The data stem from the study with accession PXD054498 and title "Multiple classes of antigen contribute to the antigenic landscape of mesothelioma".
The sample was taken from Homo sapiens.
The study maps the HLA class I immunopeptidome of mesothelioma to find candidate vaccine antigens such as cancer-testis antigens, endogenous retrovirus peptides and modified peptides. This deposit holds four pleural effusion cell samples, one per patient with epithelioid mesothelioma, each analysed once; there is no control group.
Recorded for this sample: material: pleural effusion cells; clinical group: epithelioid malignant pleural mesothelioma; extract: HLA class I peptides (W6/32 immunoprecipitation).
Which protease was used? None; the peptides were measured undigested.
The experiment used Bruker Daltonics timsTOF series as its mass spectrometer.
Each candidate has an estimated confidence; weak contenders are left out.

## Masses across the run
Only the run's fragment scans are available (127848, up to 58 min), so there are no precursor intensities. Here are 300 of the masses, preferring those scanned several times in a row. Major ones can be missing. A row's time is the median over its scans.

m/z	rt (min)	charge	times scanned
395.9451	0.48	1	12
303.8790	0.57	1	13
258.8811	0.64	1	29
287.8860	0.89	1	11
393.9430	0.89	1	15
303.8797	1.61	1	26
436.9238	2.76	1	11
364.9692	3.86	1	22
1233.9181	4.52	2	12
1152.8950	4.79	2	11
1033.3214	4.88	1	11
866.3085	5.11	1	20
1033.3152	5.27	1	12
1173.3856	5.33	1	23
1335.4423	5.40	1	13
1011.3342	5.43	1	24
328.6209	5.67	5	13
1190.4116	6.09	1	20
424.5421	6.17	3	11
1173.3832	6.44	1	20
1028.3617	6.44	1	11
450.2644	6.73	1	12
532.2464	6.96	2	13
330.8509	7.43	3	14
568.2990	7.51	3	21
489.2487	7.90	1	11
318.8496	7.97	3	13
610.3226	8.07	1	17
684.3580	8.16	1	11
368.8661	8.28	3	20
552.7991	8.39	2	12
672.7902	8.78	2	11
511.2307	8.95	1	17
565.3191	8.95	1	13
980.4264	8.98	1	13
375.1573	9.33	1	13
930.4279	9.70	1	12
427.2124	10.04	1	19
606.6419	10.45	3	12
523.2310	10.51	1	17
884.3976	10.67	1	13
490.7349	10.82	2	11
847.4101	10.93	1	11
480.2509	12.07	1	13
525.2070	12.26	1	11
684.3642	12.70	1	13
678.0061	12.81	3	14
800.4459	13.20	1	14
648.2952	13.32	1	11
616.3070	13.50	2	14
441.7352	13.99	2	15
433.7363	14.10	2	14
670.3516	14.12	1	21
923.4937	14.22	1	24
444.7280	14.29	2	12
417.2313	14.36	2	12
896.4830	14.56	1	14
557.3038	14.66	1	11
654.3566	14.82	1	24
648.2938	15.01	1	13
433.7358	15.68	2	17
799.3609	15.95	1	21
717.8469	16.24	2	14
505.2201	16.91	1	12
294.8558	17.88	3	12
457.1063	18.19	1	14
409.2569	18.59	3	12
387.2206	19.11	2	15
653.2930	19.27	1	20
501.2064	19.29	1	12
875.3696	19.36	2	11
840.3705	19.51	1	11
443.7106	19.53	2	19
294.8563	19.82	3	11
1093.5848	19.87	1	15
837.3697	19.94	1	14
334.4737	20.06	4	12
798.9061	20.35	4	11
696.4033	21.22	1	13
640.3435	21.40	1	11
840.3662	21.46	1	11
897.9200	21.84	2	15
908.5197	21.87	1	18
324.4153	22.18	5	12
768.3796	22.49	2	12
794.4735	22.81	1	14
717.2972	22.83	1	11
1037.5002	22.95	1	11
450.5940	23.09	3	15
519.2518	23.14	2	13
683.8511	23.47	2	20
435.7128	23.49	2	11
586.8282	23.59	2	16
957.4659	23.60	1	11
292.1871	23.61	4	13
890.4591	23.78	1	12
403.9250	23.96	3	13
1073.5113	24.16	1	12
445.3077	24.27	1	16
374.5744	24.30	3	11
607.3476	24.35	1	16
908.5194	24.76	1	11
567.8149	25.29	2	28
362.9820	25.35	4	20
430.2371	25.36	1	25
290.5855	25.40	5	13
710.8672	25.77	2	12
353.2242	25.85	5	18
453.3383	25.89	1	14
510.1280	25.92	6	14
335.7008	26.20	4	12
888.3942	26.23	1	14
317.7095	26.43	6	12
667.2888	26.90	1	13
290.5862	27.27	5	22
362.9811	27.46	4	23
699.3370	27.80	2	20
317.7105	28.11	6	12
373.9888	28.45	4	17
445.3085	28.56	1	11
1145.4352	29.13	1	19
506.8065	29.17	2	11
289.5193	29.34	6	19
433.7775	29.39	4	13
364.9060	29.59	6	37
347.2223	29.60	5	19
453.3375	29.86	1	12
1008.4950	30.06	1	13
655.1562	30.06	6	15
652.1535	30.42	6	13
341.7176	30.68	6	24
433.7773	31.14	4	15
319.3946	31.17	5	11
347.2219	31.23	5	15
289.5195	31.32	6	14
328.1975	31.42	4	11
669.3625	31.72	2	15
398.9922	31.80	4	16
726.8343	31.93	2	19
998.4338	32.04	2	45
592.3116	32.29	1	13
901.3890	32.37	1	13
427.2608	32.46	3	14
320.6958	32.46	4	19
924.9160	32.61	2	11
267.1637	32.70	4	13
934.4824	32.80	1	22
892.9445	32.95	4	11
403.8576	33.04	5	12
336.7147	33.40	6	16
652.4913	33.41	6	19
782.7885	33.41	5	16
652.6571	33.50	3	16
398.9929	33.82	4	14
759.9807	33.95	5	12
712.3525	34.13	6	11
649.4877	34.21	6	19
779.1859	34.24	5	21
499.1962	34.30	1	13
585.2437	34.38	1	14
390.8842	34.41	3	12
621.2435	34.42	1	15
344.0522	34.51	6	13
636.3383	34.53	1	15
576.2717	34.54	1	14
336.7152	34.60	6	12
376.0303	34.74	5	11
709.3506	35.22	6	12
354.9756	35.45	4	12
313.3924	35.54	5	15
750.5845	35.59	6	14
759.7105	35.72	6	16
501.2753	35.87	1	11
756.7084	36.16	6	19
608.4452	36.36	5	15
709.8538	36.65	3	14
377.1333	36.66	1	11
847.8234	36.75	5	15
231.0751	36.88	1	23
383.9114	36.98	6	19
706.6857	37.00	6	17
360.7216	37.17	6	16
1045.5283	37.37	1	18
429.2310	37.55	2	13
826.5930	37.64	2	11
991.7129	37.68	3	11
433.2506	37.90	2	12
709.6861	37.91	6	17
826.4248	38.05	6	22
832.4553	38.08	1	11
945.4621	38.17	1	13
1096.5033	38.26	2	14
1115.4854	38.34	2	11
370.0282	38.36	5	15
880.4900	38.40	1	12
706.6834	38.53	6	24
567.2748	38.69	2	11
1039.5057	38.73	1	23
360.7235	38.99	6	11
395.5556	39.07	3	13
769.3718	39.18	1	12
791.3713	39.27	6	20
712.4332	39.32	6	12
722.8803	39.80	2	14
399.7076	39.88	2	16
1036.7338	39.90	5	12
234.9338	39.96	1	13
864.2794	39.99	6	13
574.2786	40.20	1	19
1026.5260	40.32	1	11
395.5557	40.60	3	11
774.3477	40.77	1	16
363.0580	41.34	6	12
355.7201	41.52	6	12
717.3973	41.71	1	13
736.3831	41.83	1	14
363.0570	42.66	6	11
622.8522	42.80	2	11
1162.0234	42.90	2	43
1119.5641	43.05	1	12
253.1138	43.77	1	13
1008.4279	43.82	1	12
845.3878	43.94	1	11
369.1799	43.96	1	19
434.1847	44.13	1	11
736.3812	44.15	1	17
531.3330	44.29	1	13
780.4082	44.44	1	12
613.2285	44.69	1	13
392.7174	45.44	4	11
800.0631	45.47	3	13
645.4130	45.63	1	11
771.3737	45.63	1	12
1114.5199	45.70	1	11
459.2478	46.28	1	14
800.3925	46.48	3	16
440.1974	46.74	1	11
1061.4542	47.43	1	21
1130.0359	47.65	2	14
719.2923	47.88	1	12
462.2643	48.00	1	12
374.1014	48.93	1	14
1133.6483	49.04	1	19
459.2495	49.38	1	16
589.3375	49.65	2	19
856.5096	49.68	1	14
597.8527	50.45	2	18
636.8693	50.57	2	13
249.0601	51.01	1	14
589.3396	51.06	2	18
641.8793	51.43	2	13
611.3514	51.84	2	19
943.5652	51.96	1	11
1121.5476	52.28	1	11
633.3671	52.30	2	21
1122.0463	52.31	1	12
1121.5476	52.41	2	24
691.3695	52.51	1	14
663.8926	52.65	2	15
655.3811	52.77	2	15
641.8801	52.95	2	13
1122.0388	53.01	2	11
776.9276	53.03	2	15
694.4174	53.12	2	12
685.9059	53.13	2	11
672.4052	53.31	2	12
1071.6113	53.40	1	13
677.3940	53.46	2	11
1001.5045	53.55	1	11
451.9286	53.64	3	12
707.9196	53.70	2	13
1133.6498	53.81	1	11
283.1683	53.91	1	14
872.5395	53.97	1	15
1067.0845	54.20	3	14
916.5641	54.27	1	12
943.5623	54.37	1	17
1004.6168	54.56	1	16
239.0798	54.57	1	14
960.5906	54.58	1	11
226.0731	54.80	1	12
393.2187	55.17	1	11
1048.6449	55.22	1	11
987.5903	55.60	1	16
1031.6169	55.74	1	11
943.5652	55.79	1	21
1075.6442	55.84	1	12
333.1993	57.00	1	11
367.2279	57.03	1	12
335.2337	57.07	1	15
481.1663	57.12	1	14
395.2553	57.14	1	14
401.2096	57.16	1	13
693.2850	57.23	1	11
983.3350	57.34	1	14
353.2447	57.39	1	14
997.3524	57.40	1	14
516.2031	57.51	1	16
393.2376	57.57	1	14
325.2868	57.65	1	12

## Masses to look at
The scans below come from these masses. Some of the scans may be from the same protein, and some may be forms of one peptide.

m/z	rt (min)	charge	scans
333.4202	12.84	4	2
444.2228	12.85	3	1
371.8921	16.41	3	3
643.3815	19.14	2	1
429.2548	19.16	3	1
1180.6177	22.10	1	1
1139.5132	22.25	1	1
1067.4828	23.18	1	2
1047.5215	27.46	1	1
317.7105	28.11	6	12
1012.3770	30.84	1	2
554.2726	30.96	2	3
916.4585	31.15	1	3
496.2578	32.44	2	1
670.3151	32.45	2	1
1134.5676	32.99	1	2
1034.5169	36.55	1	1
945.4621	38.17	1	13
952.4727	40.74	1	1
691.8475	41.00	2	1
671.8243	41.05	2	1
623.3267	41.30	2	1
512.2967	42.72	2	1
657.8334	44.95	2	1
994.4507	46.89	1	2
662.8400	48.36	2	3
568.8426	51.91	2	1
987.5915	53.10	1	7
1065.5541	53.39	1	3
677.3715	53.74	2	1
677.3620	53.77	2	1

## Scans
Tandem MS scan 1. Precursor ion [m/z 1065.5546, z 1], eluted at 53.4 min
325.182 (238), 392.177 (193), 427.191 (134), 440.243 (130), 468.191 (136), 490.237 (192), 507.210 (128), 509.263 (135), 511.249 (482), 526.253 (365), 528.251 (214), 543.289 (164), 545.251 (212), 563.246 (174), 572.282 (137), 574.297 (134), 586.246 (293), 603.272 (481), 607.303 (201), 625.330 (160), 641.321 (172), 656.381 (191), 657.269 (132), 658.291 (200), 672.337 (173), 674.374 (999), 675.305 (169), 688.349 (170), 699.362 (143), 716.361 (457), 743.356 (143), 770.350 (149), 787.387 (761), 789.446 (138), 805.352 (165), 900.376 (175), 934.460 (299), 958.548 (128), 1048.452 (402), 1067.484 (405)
Fragment matches: 325.182 internal-PNL | 392.177 b3 | 543.289 internal-PNLAF | 586.246 b5-NH3 | 603.272 b5 | 674.374 y6 | 716.361 b6 | 770.350 b7-NH3 | 787.387 b7 | 934.460 b8
Proposed peptide: IYDPNLAFL
Probability: 99%
Close rivals: none close

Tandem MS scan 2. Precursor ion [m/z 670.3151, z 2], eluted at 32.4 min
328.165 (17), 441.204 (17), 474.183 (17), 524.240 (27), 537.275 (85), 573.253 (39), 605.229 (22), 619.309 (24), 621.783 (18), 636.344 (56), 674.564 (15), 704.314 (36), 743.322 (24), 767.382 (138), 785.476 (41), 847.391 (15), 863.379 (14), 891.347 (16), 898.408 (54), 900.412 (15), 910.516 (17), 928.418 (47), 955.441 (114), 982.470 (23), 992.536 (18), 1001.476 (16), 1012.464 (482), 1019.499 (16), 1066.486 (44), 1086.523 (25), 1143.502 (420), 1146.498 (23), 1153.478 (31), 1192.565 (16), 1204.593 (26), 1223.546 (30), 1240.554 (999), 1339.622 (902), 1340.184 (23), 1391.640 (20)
Fragment matches: 328.165 b3 | 441.204 y7-NH3++ | 474.183 internal-PMGGM | 537.275 y4 | 573.253 b6 | 605.229 internal-PMGGMM | 619.309 y5-NH3 | 636.344 y5 | 767.382 y6 | 955.441 y8 | 1012.464 y9 | 1143.502 y10 | 1240.554 y11 | 1339.622 prec
Proposed peptide: VPMGGMMVRQSF
Probability: 99%
Close rivals: none close

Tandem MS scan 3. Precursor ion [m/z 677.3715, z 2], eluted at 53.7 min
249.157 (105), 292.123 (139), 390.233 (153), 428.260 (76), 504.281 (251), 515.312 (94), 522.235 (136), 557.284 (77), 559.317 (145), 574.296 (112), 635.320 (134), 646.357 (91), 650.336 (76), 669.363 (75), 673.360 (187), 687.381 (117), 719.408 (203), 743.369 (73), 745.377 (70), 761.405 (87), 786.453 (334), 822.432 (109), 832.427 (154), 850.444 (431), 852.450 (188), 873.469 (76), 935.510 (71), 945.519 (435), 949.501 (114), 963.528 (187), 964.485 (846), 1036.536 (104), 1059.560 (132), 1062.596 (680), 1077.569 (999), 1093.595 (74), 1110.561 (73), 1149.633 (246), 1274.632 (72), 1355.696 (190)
Fragment matches: 249.157 a2 | 292.123 y2 | 390.233 b3 | 504.281 b4 | 522.235 internal-YINM | 635.320 b5 | 719.408 y6 | 832.427 b7-H2O | 850.444 b7 | 945.519 b8-H2O | 963.528 b8 | 964.485 y8 | 1059.560 y9-H2O | 1062.596 b9 | 1077.569 y9 | 1149.633 b10
Proposed peptide: LYINMKSLVSW
Probability: 90%
Close rivals: none close

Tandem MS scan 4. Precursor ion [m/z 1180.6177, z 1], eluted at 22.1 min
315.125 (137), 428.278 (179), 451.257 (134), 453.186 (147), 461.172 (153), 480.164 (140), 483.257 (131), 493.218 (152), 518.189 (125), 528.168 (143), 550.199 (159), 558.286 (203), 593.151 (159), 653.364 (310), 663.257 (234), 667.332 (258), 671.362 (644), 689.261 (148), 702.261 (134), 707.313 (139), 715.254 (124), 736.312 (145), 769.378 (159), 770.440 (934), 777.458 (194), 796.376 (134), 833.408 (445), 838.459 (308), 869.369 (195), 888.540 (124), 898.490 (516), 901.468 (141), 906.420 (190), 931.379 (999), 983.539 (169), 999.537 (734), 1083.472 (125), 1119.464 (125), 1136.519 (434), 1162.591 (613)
Fragment matches: 428.278 internal-VSKI | 558.286 b5 | 653.364 b6-H2O | 671.362 b6 | 770.440 b7 | 838.459 y7 | 898.490 b8 | 999.537 b9 | 1162.591 prec-H2O
Proposed peptide: NEVSKIVQTY
Probability: 99%
Close rivals: none close

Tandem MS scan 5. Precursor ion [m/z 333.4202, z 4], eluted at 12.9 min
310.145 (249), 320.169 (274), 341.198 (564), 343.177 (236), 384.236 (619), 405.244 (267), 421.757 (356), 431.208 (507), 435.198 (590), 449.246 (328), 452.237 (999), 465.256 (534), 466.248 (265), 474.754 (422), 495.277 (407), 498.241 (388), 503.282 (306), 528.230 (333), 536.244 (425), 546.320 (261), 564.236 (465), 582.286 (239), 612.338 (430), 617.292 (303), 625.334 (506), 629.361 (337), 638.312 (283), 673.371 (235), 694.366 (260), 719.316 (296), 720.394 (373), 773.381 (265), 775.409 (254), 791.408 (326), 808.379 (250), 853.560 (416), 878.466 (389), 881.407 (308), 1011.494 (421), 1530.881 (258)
Fragment matches: 320.169 b2 | 384.236 y5++ | 435.198 b3 | 495.277 b7++ | 498.241 y3 | 536.244 a4 | 564.236 b4 | 878.466 y6-H2O | 1011.494 y7
Proposed peptide: RYDEIRRHW
Probability: 99%
Close rivals: none close

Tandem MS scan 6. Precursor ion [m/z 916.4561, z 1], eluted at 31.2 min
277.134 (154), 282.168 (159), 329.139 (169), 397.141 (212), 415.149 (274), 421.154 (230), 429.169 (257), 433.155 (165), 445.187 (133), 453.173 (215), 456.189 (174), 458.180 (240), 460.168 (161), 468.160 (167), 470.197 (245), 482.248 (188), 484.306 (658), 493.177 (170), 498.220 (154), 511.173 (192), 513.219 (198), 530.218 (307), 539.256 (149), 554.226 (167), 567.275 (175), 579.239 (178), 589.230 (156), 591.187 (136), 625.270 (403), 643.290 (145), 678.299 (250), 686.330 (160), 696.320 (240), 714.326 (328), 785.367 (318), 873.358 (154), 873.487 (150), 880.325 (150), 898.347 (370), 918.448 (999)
Fragment matches: 415.149 b4-H2O | 433.155 b4 | 484.306 y5 | 625.270 b6-H2O | 643.290 b6 | 686.330 a7 | 696.320 b7-H2O | 714.326 b7 | 785.367 b8
Proposed peptide: EESSPIAAI
Probability: 99%
Close rivals: none close

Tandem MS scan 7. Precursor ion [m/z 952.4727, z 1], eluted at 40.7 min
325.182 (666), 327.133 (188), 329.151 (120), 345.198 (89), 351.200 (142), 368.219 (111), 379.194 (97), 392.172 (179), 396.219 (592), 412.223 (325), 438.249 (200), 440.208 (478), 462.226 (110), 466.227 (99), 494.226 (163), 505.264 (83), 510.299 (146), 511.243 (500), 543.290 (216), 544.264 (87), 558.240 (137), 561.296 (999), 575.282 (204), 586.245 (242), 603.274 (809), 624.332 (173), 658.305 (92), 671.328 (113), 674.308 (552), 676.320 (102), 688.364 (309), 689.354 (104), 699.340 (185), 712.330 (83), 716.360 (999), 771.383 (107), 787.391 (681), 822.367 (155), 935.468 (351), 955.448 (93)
Compared with scan 1, this peptide measures about 113.08 Da lighter. Recurring here: that scan's b3, b5, b6 and b7. Shifted by that mass: that scan's y6 to 561.296 (y5 here).
Fragment matches: 325.182 internal-PNL | 392.172 b3 | 396.219 internal-PNLA | 440.208 internal-DPNL | 544.264 y5-NH3 | 561.296 y5 | 575.282 a5 | 586.245 b5-NH3 | 603.274 b5 | 658.305 y6-H2O | 676.320 y6 | 688.364 a6 | 699.340 b6-NH3 | 716.360 b6 | 787.391 b7 | 822.367 y7-NH3 | 935.468 prec-NH3
Proposed peptide: IYDPNLAF
Probability: 99%
Close rivals: none close

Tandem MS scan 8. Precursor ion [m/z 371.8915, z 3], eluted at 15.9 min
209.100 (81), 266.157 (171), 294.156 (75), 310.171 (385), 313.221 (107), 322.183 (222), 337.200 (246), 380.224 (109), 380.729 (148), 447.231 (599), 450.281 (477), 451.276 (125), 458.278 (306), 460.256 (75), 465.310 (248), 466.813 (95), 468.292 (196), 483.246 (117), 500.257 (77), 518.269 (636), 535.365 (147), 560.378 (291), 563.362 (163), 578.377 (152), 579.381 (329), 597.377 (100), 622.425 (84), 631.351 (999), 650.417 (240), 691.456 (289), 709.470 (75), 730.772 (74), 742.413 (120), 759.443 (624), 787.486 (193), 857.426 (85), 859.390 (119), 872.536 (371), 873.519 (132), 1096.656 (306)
Fragment matches: 209.100 internal-AH | 266.157 internal-HK | 310.171 y2 | 313.221 internal-KLA | 322.183 internal-LAH | 337.200 internal-AHK | 380.224 y6++ | 447.231 y3 | 450.281 internal-KLAH | 458.278 b8-NH3++ | 465.310 b4-H2O | 466.813 b8++ | 500.257 y4-H2O | 518.269 y4 | 579.381 b5-NH3 | 631.351 y5 | 650.417 b6-NH3 | 742.413 y6-NH3 | 759.443 y6 | 787.486 b7-NH3 | 872.536 y7
Proposed peptide: QLLKLAHKY
Probability: 99%
Close rivals: none close

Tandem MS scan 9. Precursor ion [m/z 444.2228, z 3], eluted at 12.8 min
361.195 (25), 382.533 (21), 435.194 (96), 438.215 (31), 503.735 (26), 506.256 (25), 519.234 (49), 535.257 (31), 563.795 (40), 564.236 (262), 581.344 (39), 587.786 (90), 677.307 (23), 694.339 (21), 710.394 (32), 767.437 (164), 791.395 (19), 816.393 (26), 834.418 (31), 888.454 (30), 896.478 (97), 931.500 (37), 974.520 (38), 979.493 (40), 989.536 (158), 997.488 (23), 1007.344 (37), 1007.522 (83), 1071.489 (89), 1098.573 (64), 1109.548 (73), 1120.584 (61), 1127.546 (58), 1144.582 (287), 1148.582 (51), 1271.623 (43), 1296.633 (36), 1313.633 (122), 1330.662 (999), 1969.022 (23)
Fragment matches: 435.194 b3 | 506.256 y7++ | 563.795 b8++ | 564.236 b4 | 587.786 y8++ | 767.437 y5 | 816.393 b6-NH3 | 896.478 y6 | 1109.548 b8-NH3 | 1330.662 prec
Proposed peptide: RYDEIRRHW
Probability: 99%
Close rivals: none close

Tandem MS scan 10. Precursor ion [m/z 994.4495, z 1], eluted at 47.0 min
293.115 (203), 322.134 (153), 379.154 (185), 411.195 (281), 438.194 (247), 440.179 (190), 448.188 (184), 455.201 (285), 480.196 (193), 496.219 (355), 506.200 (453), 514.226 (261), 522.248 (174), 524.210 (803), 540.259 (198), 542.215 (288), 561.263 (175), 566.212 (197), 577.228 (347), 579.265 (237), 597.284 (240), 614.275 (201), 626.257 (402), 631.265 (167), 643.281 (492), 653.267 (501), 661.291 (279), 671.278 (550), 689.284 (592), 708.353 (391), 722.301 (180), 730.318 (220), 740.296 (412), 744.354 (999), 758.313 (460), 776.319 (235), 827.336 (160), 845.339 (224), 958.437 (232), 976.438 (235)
Fragment matches: 322.134 internal-SFS | 379.154 internal-GSFS | 455.201 b4 | 514.226 a5 | 522.248 y5-H2O | 524.210 b5-H2O | 540.259 y5 | 542.215 b5 | 579.265 y6-H2O | 597.284 y6 | 661.291 a6 | 671.278 b6-H2O | 689.284 b6 | 744.354 y7 | 758.313 b7-H2O | 776.319 b7 | 845.339 b8-H2O | 976.438 prec-H2O
Proposed peptide: SYFGSFSSL
Probability: 99%
Close rivals: none close

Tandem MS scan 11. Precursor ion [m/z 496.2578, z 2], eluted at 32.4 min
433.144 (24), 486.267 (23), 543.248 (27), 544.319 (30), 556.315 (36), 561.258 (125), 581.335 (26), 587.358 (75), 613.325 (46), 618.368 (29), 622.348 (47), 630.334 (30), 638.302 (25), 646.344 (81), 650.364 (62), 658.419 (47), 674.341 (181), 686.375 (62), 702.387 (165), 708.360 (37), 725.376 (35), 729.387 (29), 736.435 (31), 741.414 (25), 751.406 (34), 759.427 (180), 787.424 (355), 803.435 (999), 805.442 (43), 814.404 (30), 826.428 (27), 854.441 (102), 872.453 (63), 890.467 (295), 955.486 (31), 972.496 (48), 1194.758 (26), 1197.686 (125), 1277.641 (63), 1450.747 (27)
Fragment matches: 486.267 internal-TDRL | 543.248 b5-H2O | 561.258 b5 | 587.358 y4 | 646.344 a6 | 674.341 b6 | 702.387 y5 | 759.427 a7 | 787.424 b7 | 803.435 y6 | 872.453 y7-H2O | 890.467 y7
Proposed peptide: TSTDRLLW
Probability: 99%
Close rivals: none close

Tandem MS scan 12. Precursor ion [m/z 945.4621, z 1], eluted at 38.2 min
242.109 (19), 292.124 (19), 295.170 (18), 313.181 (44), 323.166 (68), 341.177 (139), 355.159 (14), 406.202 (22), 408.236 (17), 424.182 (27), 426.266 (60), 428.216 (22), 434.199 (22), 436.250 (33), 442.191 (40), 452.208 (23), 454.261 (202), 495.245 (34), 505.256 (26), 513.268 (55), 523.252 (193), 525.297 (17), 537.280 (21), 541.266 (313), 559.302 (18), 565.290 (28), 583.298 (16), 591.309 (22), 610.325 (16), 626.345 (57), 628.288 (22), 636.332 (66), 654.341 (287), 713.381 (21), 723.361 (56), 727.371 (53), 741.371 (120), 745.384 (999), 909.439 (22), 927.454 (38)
Fragment matches: 242.109 internal-PGS | 292.124 y2 | 341.177 internal-PGSV | 355.159 b4 | 424.182 b5-H2O | 442.191 b5 | 454.261 internal-PGSVI | 523.252 b6-H2O | 591.309 y5 | 626.345 a7 | 636.332 b7-H2O | 654.341 b7 | 713.381 a8 | 723.361 b8-H2O | 727.371 y7-H2O | 741.371 b8 | 745.384 y7 | 927.454 prec-H2O
Proposed peptide: AEPGSVISW
Probability: 99%
Close rivals: none close

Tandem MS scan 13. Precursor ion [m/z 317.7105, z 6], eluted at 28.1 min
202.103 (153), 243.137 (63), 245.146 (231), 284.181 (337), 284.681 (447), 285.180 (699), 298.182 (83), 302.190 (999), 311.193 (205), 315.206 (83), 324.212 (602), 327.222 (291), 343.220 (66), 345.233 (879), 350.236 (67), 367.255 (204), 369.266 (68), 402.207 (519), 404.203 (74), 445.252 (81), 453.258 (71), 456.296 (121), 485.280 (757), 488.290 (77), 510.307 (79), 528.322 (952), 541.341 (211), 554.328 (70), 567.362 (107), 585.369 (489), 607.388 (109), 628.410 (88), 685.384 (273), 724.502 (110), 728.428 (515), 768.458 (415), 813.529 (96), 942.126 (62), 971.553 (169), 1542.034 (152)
Fragment matches: no ion series assigned
Proposed peptide: not identified

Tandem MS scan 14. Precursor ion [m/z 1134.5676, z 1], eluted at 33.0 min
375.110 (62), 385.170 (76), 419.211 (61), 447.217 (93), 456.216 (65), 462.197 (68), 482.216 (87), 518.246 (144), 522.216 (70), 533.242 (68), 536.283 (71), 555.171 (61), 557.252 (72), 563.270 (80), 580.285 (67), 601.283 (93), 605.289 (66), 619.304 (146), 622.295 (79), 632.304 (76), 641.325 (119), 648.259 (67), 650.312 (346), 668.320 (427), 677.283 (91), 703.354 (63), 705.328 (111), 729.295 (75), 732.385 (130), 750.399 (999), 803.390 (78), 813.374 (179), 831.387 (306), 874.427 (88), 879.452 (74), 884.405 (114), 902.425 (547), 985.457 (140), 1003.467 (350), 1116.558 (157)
Fragment matches: 385.170 b4 | 447.217 internal-PSVY | 482.216 b5 | 619.304 internal-PSVYAT | 650.312 b7-H2O | 668.320 b7 | 732.385 y7-H2O | 750.399 y7 | 803.390 a8 | 813.374 b8-H2O | 831.387 b8 | 874.427 a9 | 879.452 y8 | 884.405 b9-H2O | 902.425 b9 | 985.457 b10-H2O | 1003.467 b10 | 1116.558 prec-H2O
Proposed peptide: SPAEPSVYATL
Probability: 99%
Close rivals: none close

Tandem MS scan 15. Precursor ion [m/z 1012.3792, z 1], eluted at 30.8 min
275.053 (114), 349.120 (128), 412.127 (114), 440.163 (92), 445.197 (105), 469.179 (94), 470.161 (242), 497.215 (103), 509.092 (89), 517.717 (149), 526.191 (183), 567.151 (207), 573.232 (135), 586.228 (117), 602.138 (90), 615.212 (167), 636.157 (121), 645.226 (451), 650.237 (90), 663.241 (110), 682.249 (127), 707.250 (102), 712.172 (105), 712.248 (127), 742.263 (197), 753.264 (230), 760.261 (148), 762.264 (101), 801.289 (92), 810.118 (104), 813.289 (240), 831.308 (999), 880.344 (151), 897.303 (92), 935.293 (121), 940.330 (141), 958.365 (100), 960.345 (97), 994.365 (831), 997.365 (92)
Fragment matches: 445.197 b4 | 645.226 b6 | 742.263 b7-H2O | 753.264 y7 | 760.261 b7 | 813.289 b8-H2O | 831.308 b8 | 994.365 prec-H2O
Proposed peptide: QMGQPCDAY
Probability: 99%
Close rivals: none close

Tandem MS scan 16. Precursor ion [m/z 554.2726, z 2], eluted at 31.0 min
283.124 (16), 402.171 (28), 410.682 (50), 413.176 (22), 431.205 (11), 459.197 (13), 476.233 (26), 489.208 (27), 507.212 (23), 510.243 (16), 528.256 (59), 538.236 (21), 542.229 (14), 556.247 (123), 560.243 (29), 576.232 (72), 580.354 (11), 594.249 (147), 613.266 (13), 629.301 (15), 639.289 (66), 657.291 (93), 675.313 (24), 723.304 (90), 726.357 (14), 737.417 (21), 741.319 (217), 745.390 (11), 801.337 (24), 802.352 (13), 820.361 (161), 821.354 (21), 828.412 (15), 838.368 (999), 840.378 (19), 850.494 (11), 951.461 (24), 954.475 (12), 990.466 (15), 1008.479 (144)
Fragment matches: 283.124 y2 | 402.171 y3-H2O | 410.682 y7-H2O++ | 413.176 internal-SSHT | 459.197 internal-FSSH | 476.233 y8++ | 489.208 y4-H2O | 507.212 y4 | 556.247 internal-PFSSH | 576.232 y5-H2O | 594.249 y5 | 657.291 internal-PFSSHT | 723.304 y6-H2O | 741.319 y6 | 820.361 y7-H2O | 821.354 y7-H2O isotope | 838.368 y7 | 951.461 y8 | 990.466 y9-H2O | 1008.479 y9
Proposed peptide: VGLPFSSHTY
Probability: 99%
Close rivals: none close

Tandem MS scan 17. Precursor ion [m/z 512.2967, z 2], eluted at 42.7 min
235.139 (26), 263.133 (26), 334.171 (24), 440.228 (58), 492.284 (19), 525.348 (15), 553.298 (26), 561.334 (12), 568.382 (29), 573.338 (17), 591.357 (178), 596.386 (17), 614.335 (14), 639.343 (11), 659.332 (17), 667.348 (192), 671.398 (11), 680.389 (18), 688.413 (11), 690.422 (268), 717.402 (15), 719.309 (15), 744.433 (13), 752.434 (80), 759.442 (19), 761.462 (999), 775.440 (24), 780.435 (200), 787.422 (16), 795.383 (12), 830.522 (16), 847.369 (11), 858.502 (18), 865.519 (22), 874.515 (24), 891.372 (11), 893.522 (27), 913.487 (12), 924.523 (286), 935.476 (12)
Fragment matches: 235.139 a2 | 263.133 b2 | 334.171 b3 | 492.284 y4 | 591.357 y5 | 671.398 b6-NH3 | 688.413 b6 | 690.422 y6 | 744.433 y7-NH3 | 761.462 y7 | 830.522 a8 | 858.502 b8 | 924.523 y8
Proposed peptide: VYAVVRGLF
Probability: 99%
Close rivals: none close

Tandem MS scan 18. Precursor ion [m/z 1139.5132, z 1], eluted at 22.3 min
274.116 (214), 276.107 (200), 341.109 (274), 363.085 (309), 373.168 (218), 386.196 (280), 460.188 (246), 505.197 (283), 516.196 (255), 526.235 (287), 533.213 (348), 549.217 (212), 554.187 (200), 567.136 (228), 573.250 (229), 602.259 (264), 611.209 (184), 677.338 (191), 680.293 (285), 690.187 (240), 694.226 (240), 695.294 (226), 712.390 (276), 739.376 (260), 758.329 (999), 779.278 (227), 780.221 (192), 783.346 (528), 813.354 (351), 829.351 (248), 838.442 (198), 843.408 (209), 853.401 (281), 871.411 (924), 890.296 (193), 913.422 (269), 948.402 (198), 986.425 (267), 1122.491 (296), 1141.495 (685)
Fragment matches: 573.250 b5 | 758.329 b7 | 783.346 y7 | 853.401 b8-H2O | 871.411 b8 | 1122.491 prec-NH3
Proposed peptide: NELESGQISY
Probability: 90%
Close rivals: none close

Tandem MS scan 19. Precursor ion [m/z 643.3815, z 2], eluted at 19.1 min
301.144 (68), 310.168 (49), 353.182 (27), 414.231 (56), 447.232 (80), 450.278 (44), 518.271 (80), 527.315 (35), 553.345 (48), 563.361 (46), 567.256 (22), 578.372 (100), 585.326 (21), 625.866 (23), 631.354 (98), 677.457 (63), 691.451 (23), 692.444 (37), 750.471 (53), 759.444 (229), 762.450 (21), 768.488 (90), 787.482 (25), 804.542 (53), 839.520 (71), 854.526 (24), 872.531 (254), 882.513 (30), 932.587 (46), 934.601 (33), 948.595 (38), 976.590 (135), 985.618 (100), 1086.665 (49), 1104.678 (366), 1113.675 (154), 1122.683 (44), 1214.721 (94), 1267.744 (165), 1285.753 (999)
Against scan 8, the neutral mass is about 172.10 Da heavier. The peaks in common include scan 8's y2, y3, y4, y5, y6 and y7.
Fragment matches: 301.144 b3 | 310.168 y2 | 414.231 b4 | 447.232 y3 | 450.278 internal-KLAH | 518.271 y4 | 527.315 b5 | 631.354 y5 | 750.471 b7-H2O | 759.444 y6 | 768.488 b7 | 839.520 b8 | 872.531 y7 | 948.595 a9 | 976.590 b9 | 985.618 y8 | 1086.665 b10-H2O | 1104.678 b10 | 1113.675 y9 | 1214.721 y10 | 1285.753 prec
Proposed peptide: ATQLLKLAHKY
Probability: 99%
Close rivals: none close

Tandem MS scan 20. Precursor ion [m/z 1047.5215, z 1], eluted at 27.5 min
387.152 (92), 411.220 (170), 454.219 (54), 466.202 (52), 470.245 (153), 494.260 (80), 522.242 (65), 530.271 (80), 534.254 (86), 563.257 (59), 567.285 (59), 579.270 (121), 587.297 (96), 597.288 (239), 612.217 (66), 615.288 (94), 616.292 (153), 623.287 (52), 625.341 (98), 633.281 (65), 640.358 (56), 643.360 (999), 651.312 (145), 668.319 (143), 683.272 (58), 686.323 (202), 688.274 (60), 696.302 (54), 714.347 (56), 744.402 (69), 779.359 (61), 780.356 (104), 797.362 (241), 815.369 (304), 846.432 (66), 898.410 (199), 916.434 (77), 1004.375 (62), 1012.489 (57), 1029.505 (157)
Fragment matches: 411.220 internal-PIAE | 587.297 a6 | 597.288 b6-H2O | 615.288 b6 | 625.341 y6-H2O | 643.360 y6 | 668.319 b7-H2O | 686.323 b7 | 744.402 y7 | 797.362 b8-H2O | 815.369 b8 | 898.410 b9-H2O | 916.434 b9 | 1029.505 prec-H2O
Proposed peptide: SESTPIAETI
Probability: 98%
Close rivals: none close

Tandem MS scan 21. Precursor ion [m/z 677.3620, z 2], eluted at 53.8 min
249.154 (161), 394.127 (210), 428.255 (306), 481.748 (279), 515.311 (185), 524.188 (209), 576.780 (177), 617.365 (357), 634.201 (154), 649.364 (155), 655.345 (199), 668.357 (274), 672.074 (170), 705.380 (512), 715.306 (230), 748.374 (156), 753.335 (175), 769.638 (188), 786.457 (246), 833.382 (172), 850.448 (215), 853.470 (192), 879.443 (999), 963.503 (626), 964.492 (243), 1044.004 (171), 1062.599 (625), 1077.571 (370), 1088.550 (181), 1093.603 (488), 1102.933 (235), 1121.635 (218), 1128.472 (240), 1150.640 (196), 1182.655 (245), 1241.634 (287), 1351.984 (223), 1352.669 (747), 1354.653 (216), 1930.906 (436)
The same precursor as scan 3 and at about the same time. The peaks in common include that scan's b7, b9, y8 and y9.
Fragment matches: 668.357 prec-H2O++ | 850.448 b7 | 964.492 y8 | 1062.599 b9 | 1077.571 y9
Proposed peptide: LYINMKSLVSW
Probability: 99%
Close rivals: none close

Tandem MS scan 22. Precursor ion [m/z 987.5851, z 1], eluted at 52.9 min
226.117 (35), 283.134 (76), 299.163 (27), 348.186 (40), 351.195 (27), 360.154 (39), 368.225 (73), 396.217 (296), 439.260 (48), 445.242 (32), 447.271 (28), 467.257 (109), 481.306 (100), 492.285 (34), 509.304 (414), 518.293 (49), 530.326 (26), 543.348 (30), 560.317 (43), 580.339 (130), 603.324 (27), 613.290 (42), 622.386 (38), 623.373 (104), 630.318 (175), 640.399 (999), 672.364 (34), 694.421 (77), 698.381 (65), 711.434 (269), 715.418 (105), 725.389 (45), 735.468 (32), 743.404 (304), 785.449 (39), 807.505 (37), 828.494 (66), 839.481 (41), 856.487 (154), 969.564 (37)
Fragment matches: 226.117 internal-PQ | 283.134 internal-PQG | 348.186 b3 | 396.217 internal-PQGL | 445.242 b4 | 509.304 internal-PQGLL | 543.348 y5 | 613.290 b6-NH3 | 623.373 y6-NH3 | 630.318 b6 | 640.399 y6 | 711.434 y7 | 715.418 a7 | 725.389 b7-H2O | 743.404 b7 | 828.494 a8 | 856.487 b8 | 969.564 prec-H2O
Proposed peptide: IYAPQGLLL
Probability: 99%
Close rivals: none close

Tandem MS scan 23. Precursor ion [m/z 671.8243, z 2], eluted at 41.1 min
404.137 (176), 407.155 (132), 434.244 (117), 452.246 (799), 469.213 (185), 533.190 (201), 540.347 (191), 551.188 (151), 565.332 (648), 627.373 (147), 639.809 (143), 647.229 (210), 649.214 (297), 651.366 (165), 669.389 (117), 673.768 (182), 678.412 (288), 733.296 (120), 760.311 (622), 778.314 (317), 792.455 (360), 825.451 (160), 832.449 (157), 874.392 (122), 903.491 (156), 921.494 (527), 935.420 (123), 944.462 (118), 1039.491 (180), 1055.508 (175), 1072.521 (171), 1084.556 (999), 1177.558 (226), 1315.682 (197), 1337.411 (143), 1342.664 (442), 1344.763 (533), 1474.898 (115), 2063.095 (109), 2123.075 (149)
Fragment matches: 404.137 b3-H2O | 407.155 internal-YEN | 452.246 y4 | 533.190 b4-H2O | 551.188 b4 | 565.332 y5 | 647.229 b5-H2O | 678.412 y6 | 760.311 b6-H2O | 778.314 b6 | 792.455 y7 | 903.491 y8-H2O | 921.494 y8 | 1072.521 b9-H2O | 1084.556 y9 | 1177.558 b10
Proposed peptide: EEYENLLKASF
Probability: 99%
Close rivals: none close

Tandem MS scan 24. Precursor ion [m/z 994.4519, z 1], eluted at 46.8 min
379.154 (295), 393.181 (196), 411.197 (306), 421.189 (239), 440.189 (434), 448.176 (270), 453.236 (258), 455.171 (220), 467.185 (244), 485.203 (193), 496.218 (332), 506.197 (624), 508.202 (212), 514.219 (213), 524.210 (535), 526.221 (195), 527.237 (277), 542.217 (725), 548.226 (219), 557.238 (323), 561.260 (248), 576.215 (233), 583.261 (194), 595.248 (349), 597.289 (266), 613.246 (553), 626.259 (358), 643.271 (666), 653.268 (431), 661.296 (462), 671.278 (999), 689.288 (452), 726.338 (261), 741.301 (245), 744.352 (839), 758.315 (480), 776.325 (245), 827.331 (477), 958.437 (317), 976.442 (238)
The same precursor as scan 10 and at about the same time. Shared peaks include scan 10's b5, b6, b7, y6 and y7.
Fragment matches: 379.154 internal-GSFS | 453.236 y4 | 524.210 b5-H2O | 542.217 b5 | 597.289 y6 | 661.296 a6 | 671.278 b6-H2O | 689.288 b6 | 726.338 y7-H2O | 744.352 y7 | 758.315 b7-H2O | 776.325 b7 | 976.442 prec-H2O
Proposed peptide: SYFGSFSSL
Probability: 99%
Close rivals: none close

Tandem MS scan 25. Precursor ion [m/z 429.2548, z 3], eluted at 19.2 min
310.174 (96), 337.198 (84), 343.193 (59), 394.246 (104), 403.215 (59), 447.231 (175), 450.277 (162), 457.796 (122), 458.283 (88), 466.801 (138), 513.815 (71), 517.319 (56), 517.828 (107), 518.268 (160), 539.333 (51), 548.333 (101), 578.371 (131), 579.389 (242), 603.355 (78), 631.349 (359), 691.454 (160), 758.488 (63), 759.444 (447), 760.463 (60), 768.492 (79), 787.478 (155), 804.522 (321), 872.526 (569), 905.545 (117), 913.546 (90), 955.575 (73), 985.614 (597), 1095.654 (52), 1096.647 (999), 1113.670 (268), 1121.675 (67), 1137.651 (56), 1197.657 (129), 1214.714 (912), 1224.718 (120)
Same neutral mass as scan 19, in a different charge state and at about the same time. Shared peaks include scan 19's y3, y4, y5, y6, y7, y8, y9 and y10.
Fragment matches: 310.174 y2 | 337.198 internal-AHK | 343.193 internal-TQL | 447.231 y3 | 450.277 internal-KLAH | 518.268 y4 | 631.349 y5 | 759.444 y6 | 768.492 b7 | 872.526 y7 | 985.614 y8 | 1096.647 y9-NH3 | 1113.670 y9 | 1214.714 y10
Proposed peptide: ATQLLKLAHKY
Probability: 99%
Close rivals: none close

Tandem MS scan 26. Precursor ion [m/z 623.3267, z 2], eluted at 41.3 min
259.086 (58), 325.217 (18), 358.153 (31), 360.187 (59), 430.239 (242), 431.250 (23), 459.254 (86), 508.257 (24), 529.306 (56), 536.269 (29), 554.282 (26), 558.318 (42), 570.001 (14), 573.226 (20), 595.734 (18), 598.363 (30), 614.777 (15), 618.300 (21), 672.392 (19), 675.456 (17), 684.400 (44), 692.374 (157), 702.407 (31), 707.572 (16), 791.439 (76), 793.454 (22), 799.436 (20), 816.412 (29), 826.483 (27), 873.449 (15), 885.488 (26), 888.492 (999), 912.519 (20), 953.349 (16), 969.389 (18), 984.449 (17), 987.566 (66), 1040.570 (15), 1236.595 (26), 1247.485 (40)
Fragment matches: 259.086 b2 | 325.217 internal-VPK | 358.153 b3 | 360.187 internal-PVY | 430.239 y3 | 431.250 y3 isotope | 459.254 internal-VPVY | 529.306 y4 | 536.269 b5-H2O | 554.282 b5 | 684.400 internal-PVYVPK | 692.374 y5 | 791.439 y6 | 816.412 b7 | 888.492 y7 | 987.566 y8
Proposed peptide: EEVPVYVPKW
Probability: 99%
Close rivals: none close

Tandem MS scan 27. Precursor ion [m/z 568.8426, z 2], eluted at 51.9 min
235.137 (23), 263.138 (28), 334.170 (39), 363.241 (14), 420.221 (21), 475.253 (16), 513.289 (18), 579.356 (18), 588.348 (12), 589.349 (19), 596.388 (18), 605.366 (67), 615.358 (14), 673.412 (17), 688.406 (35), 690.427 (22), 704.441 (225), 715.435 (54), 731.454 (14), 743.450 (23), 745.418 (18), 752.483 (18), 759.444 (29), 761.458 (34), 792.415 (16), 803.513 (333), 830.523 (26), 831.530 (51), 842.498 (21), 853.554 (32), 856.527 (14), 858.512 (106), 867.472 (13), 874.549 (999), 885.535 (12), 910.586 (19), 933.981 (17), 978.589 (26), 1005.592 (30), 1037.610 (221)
Compared with scan 17, the neutral mass is about 113.09 Da heavier. The peaks in common include scan 17's b2, b3, b6 and b8. Moved by the same mass: scan 17's y4 to 605.366 (y5 here), y5 to 704.441 (y6 here), y6 to 803.513 (y7 here), y7 to 874.549 (y8 here), y8 to 1037.610 (y9 here).
Fragment matches: 235.137 a2 | 263.138 b2 | 334.170 b3 | 588.348 y5-NH3 | 605.366 y5 | 688.406 b6 | 704.441 y6 | 745.418 b7 | 803.513 y7 | 830.523 a8 | 858.512 b8 | 874.549 y8 | 1005.592 b9 | 1037.610 y9
Proposed peptide: VYAVVRGLFL
Probability: 99%
Close rivals: none close

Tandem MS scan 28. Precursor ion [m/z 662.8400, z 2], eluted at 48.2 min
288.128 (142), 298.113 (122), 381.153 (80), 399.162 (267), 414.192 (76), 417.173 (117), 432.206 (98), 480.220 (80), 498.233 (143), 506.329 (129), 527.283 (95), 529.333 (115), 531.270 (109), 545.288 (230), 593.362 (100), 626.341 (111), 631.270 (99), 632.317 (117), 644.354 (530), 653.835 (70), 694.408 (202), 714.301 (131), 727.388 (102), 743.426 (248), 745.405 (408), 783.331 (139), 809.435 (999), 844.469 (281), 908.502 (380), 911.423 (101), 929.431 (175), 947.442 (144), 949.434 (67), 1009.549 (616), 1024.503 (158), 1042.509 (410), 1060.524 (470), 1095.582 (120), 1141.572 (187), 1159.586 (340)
Fragment matches: 288.128 internal-WT | 298.113 b2-H2O | 399.162 b3-H2O | 417.173 b3 | 432.206 internal-DTSK | 498.233 b4-H2O | 506.329 y4 | 593.362 y5 | 631.270 b5 | 653.835 prec-H2O++ | 694.408 y6 | 714.301 b6-H2O | 809.435 y7 | 908.502 y8 | 929.431 b8-H2O | 947.442 b8 | 1009.549 y9 | 1042.509 b9-H2O | 1060.524 b9 | 1141.572 b10-H2O | 1159.586 b10
Proposed peptide: EWTVDTSKLVF
Probability: 99%
Close rivals: none close

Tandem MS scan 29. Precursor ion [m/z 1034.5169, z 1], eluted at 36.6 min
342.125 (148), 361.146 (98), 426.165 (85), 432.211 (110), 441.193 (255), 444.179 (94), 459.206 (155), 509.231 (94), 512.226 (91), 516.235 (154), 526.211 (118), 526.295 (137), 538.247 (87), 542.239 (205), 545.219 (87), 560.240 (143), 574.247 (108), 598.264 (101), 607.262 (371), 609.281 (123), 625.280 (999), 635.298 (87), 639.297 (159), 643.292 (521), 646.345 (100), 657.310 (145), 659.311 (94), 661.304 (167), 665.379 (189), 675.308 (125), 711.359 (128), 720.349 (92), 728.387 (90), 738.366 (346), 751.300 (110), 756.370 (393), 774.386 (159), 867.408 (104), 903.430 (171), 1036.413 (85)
Fragment matches: 441.193 b4-H2O | 459.206 b4 | 542.239 b5-H2O | 643.292 b6-H2O | 661.304 b6 | 756.370 b7-H2O | 774.386 b7 | 903.430 b8
Proposed peptide: EETVTTIEI
Probability: 99%
Close rivals: none close

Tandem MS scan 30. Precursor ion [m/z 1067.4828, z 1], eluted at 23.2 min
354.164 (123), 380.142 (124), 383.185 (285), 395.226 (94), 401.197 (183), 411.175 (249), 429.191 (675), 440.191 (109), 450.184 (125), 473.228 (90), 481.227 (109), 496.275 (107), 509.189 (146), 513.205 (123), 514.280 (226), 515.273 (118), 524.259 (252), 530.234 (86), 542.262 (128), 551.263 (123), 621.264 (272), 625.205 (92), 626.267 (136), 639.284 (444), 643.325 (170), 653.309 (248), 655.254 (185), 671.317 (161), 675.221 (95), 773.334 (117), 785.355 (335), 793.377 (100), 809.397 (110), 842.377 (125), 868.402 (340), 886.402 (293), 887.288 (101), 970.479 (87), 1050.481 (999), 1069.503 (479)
Fragment matches: 401.197 a4 | 411.175 b4-H2O | 429.191 b4 | 509.189 y4-NH3 | 514.280 a5 | 524.259 b5-H2O | 542.262 b5 | 621.264 y5-H2O | 639.284 y5 | 643.325 a6 | 653.309 b6-H2O | 671.317 b6 | 785.355 b7 | 809.397 y7 | 868.402 b8-H2O | 886.402 b8
Proposed peptide: EEGIIENTY
Probability: 50%
Close rivals: EEGLIENTY (50%)
I/L variants: identical fragment masses.

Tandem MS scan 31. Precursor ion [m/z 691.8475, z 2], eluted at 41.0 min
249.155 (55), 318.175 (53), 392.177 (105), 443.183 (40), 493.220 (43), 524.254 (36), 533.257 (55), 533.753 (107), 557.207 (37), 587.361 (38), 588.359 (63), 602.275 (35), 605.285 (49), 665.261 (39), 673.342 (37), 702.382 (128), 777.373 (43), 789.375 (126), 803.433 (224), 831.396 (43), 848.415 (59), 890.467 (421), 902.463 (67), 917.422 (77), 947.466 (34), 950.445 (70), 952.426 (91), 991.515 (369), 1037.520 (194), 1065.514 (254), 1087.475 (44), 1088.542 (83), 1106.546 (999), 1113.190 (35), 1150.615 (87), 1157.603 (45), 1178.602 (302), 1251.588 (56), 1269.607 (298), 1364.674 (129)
Compared with scan 11, this peptide measures about 391.18 Da heavier. Shared peaks include that scan's y4, y5, y6 and y7. Shifted by that mass: that scan's b5 to 952.426 (b8 here), b6 to 1065.514 (b9 here), b7 to 1178.602 (b10 here).
Fragment matches: 249.155 a2 | 318.175 y2 | 392.177 b3 | 493.220 b4 | 524.254 b9-H2O++ | 533.257 b9++ | 587.361 y4 | 702.382 y5 | 803.433 y6 | 890.467 y7 | 952.426 b8 | 991.515 y8 | 1037.520 a9 | 1065.514 b9 | 1088.542 y9-H2O | 1106.546 y9 | 1150.615 a10 | 1178.602 b10 | 1251.588 y10-H2O | 1269.607 y10
Proposed peptide: IYDTSTDRLLW
Probability: 99%
Close rivals: none close

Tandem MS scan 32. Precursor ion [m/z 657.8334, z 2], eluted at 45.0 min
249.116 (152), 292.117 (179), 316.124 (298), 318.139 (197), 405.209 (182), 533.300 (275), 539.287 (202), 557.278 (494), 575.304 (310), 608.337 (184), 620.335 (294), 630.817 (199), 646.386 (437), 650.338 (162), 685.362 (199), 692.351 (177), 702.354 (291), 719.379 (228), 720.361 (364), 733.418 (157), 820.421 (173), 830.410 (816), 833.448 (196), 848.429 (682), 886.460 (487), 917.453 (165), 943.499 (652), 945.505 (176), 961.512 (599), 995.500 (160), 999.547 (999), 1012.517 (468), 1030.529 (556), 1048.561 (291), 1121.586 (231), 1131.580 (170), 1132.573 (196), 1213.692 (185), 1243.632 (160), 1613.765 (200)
Fragment matches: 249.116 y2-H2O | 316.124 b2 | 405.209 internal-YQL | 533.300 internal-LKYQ | 539.287 b4-H2O | 575.304 b9++ | 702.354 b5-H2O | 720.361 b5 | 820.421 a6 | 830.410 b6-H2O | 848.429 b6 | 886.460 y7 | 943.499 b7-H2O | 961.512 b7 | 999.547 y8 | 1030.529 b8-H2O | 1048.561 b8 | 1131.580 b9-H2O | 1132.573 b9-NH3
Proposed peptide: EWLKYQLSTF
Probability: 99%
Close rivals: none close

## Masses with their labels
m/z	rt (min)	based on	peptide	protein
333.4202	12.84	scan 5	RYDEIRRHW	RPL7A
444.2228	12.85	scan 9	RYDEIRRHW	RPL7A
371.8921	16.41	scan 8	QLLKLAHKY	RPL7A
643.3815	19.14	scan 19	ATQLLKLAHKY	RPL7A
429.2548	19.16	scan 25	ATQLLKLAHKY	RPL7A
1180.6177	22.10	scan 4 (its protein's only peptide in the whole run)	NEVSKIVQTY	ACTN1 (rests on one peptide)
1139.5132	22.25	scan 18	NELESGQISY	DSP
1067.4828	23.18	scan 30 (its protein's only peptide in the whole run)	EEGIIENTY (I or L uncertain)	RNF121 (or a close relative) (rests on one peptide)
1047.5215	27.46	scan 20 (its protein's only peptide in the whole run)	SESTPIAETI	TMPO (rests on one peptide)
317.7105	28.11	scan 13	unknown	-
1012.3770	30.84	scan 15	QMGQPCDAY	DSP
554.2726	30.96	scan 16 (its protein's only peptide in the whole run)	VGLPFSSHTY	FBXO34 (rests on one peptide)
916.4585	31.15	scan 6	EESSPIAAI	DSP
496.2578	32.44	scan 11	TSTDRLLW	ISG20
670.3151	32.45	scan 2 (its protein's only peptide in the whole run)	VPMGGMMVRQSF	PSMB6 (rests on one peptide)
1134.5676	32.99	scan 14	SPAEPSVYATL	LILRB4
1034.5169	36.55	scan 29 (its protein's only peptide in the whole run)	EETVTTIEI	LSM3 (rests on one peptide)
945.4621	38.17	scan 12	AEPGSVISW	LILRB4 (or a close relative)
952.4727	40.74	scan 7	IYDPNLAF	PLCG2
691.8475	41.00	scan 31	IYDTSTDRLLW	ISG20
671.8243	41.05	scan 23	EEYENLLKASF	DSP
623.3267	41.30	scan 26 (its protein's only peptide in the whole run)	EEVPVYVPKW	ZW10 (rests on one peptide)
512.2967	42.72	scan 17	VYAVVRGLF	MFSD13A
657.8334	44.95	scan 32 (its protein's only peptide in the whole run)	EWLKYQLSTF	XPO5 (rests on one peptide)
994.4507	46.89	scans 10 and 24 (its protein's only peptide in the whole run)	SYFGSFSSL	RUBCN (rests on one peptide)
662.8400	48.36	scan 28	EWTVDTSKLVF	DSP
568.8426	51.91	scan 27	VYAVVRGLFL	MFSD13A
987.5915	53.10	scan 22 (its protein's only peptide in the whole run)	IYAPQGLLL	GOLGA7 (rests on one peptide)
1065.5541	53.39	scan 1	IYDPNLAFL	PLCG2
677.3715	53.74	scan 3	LYINMKSLVSW	DSP
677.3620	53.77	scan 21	LYINMKSLVSW	DSP

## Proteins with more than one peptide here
- Scans 1 and 7: 2 peptides of 1-phosphatidylinositol 4,5-bisphosphate phosphodiesterase gamma-2 (PLCG2, P16885). These scans cover residues 1124-1132 of its 1265 residues.
- Scans 3, 6, 15, 18, 21, 23 and 28: 6 peptides of Desmoplakin (DSP, P15924). These scans cover residues 130-138, 253-263, 540-550, 1958-1968, 2234-2243 and 2614-2622 of its 2871 residues.
- Scans 5, 8, 9, 19 and 25: 3 peptides of Large ribosomal subunit protein eL8 (RPL7A, P62424). These scans cover residues 92-102 and 229-237 of its 266 residues.
- Scans 11 and 31: 2 peptides of Interferon-stimulated gene 20 kDa protein (ISG20, Q96AZ6). These scans cover residues 107-117 of its 181 residues.
- Scans 12 and 14: 2 peptides of Leukocyte immunoglobulin-like receptor subfamily B member 4 (LILRB4, Q8NHJ6). These scans cover residues 33-41 and 435-445 of its 448 residues. 1 of the peptides could also come from a close relative.
- Scans 17 and 27: 2 peptides of Transmembrane protein 180 (MFSD13A, Q14CX5). These scans cover residues 331-340 of its 517 residues.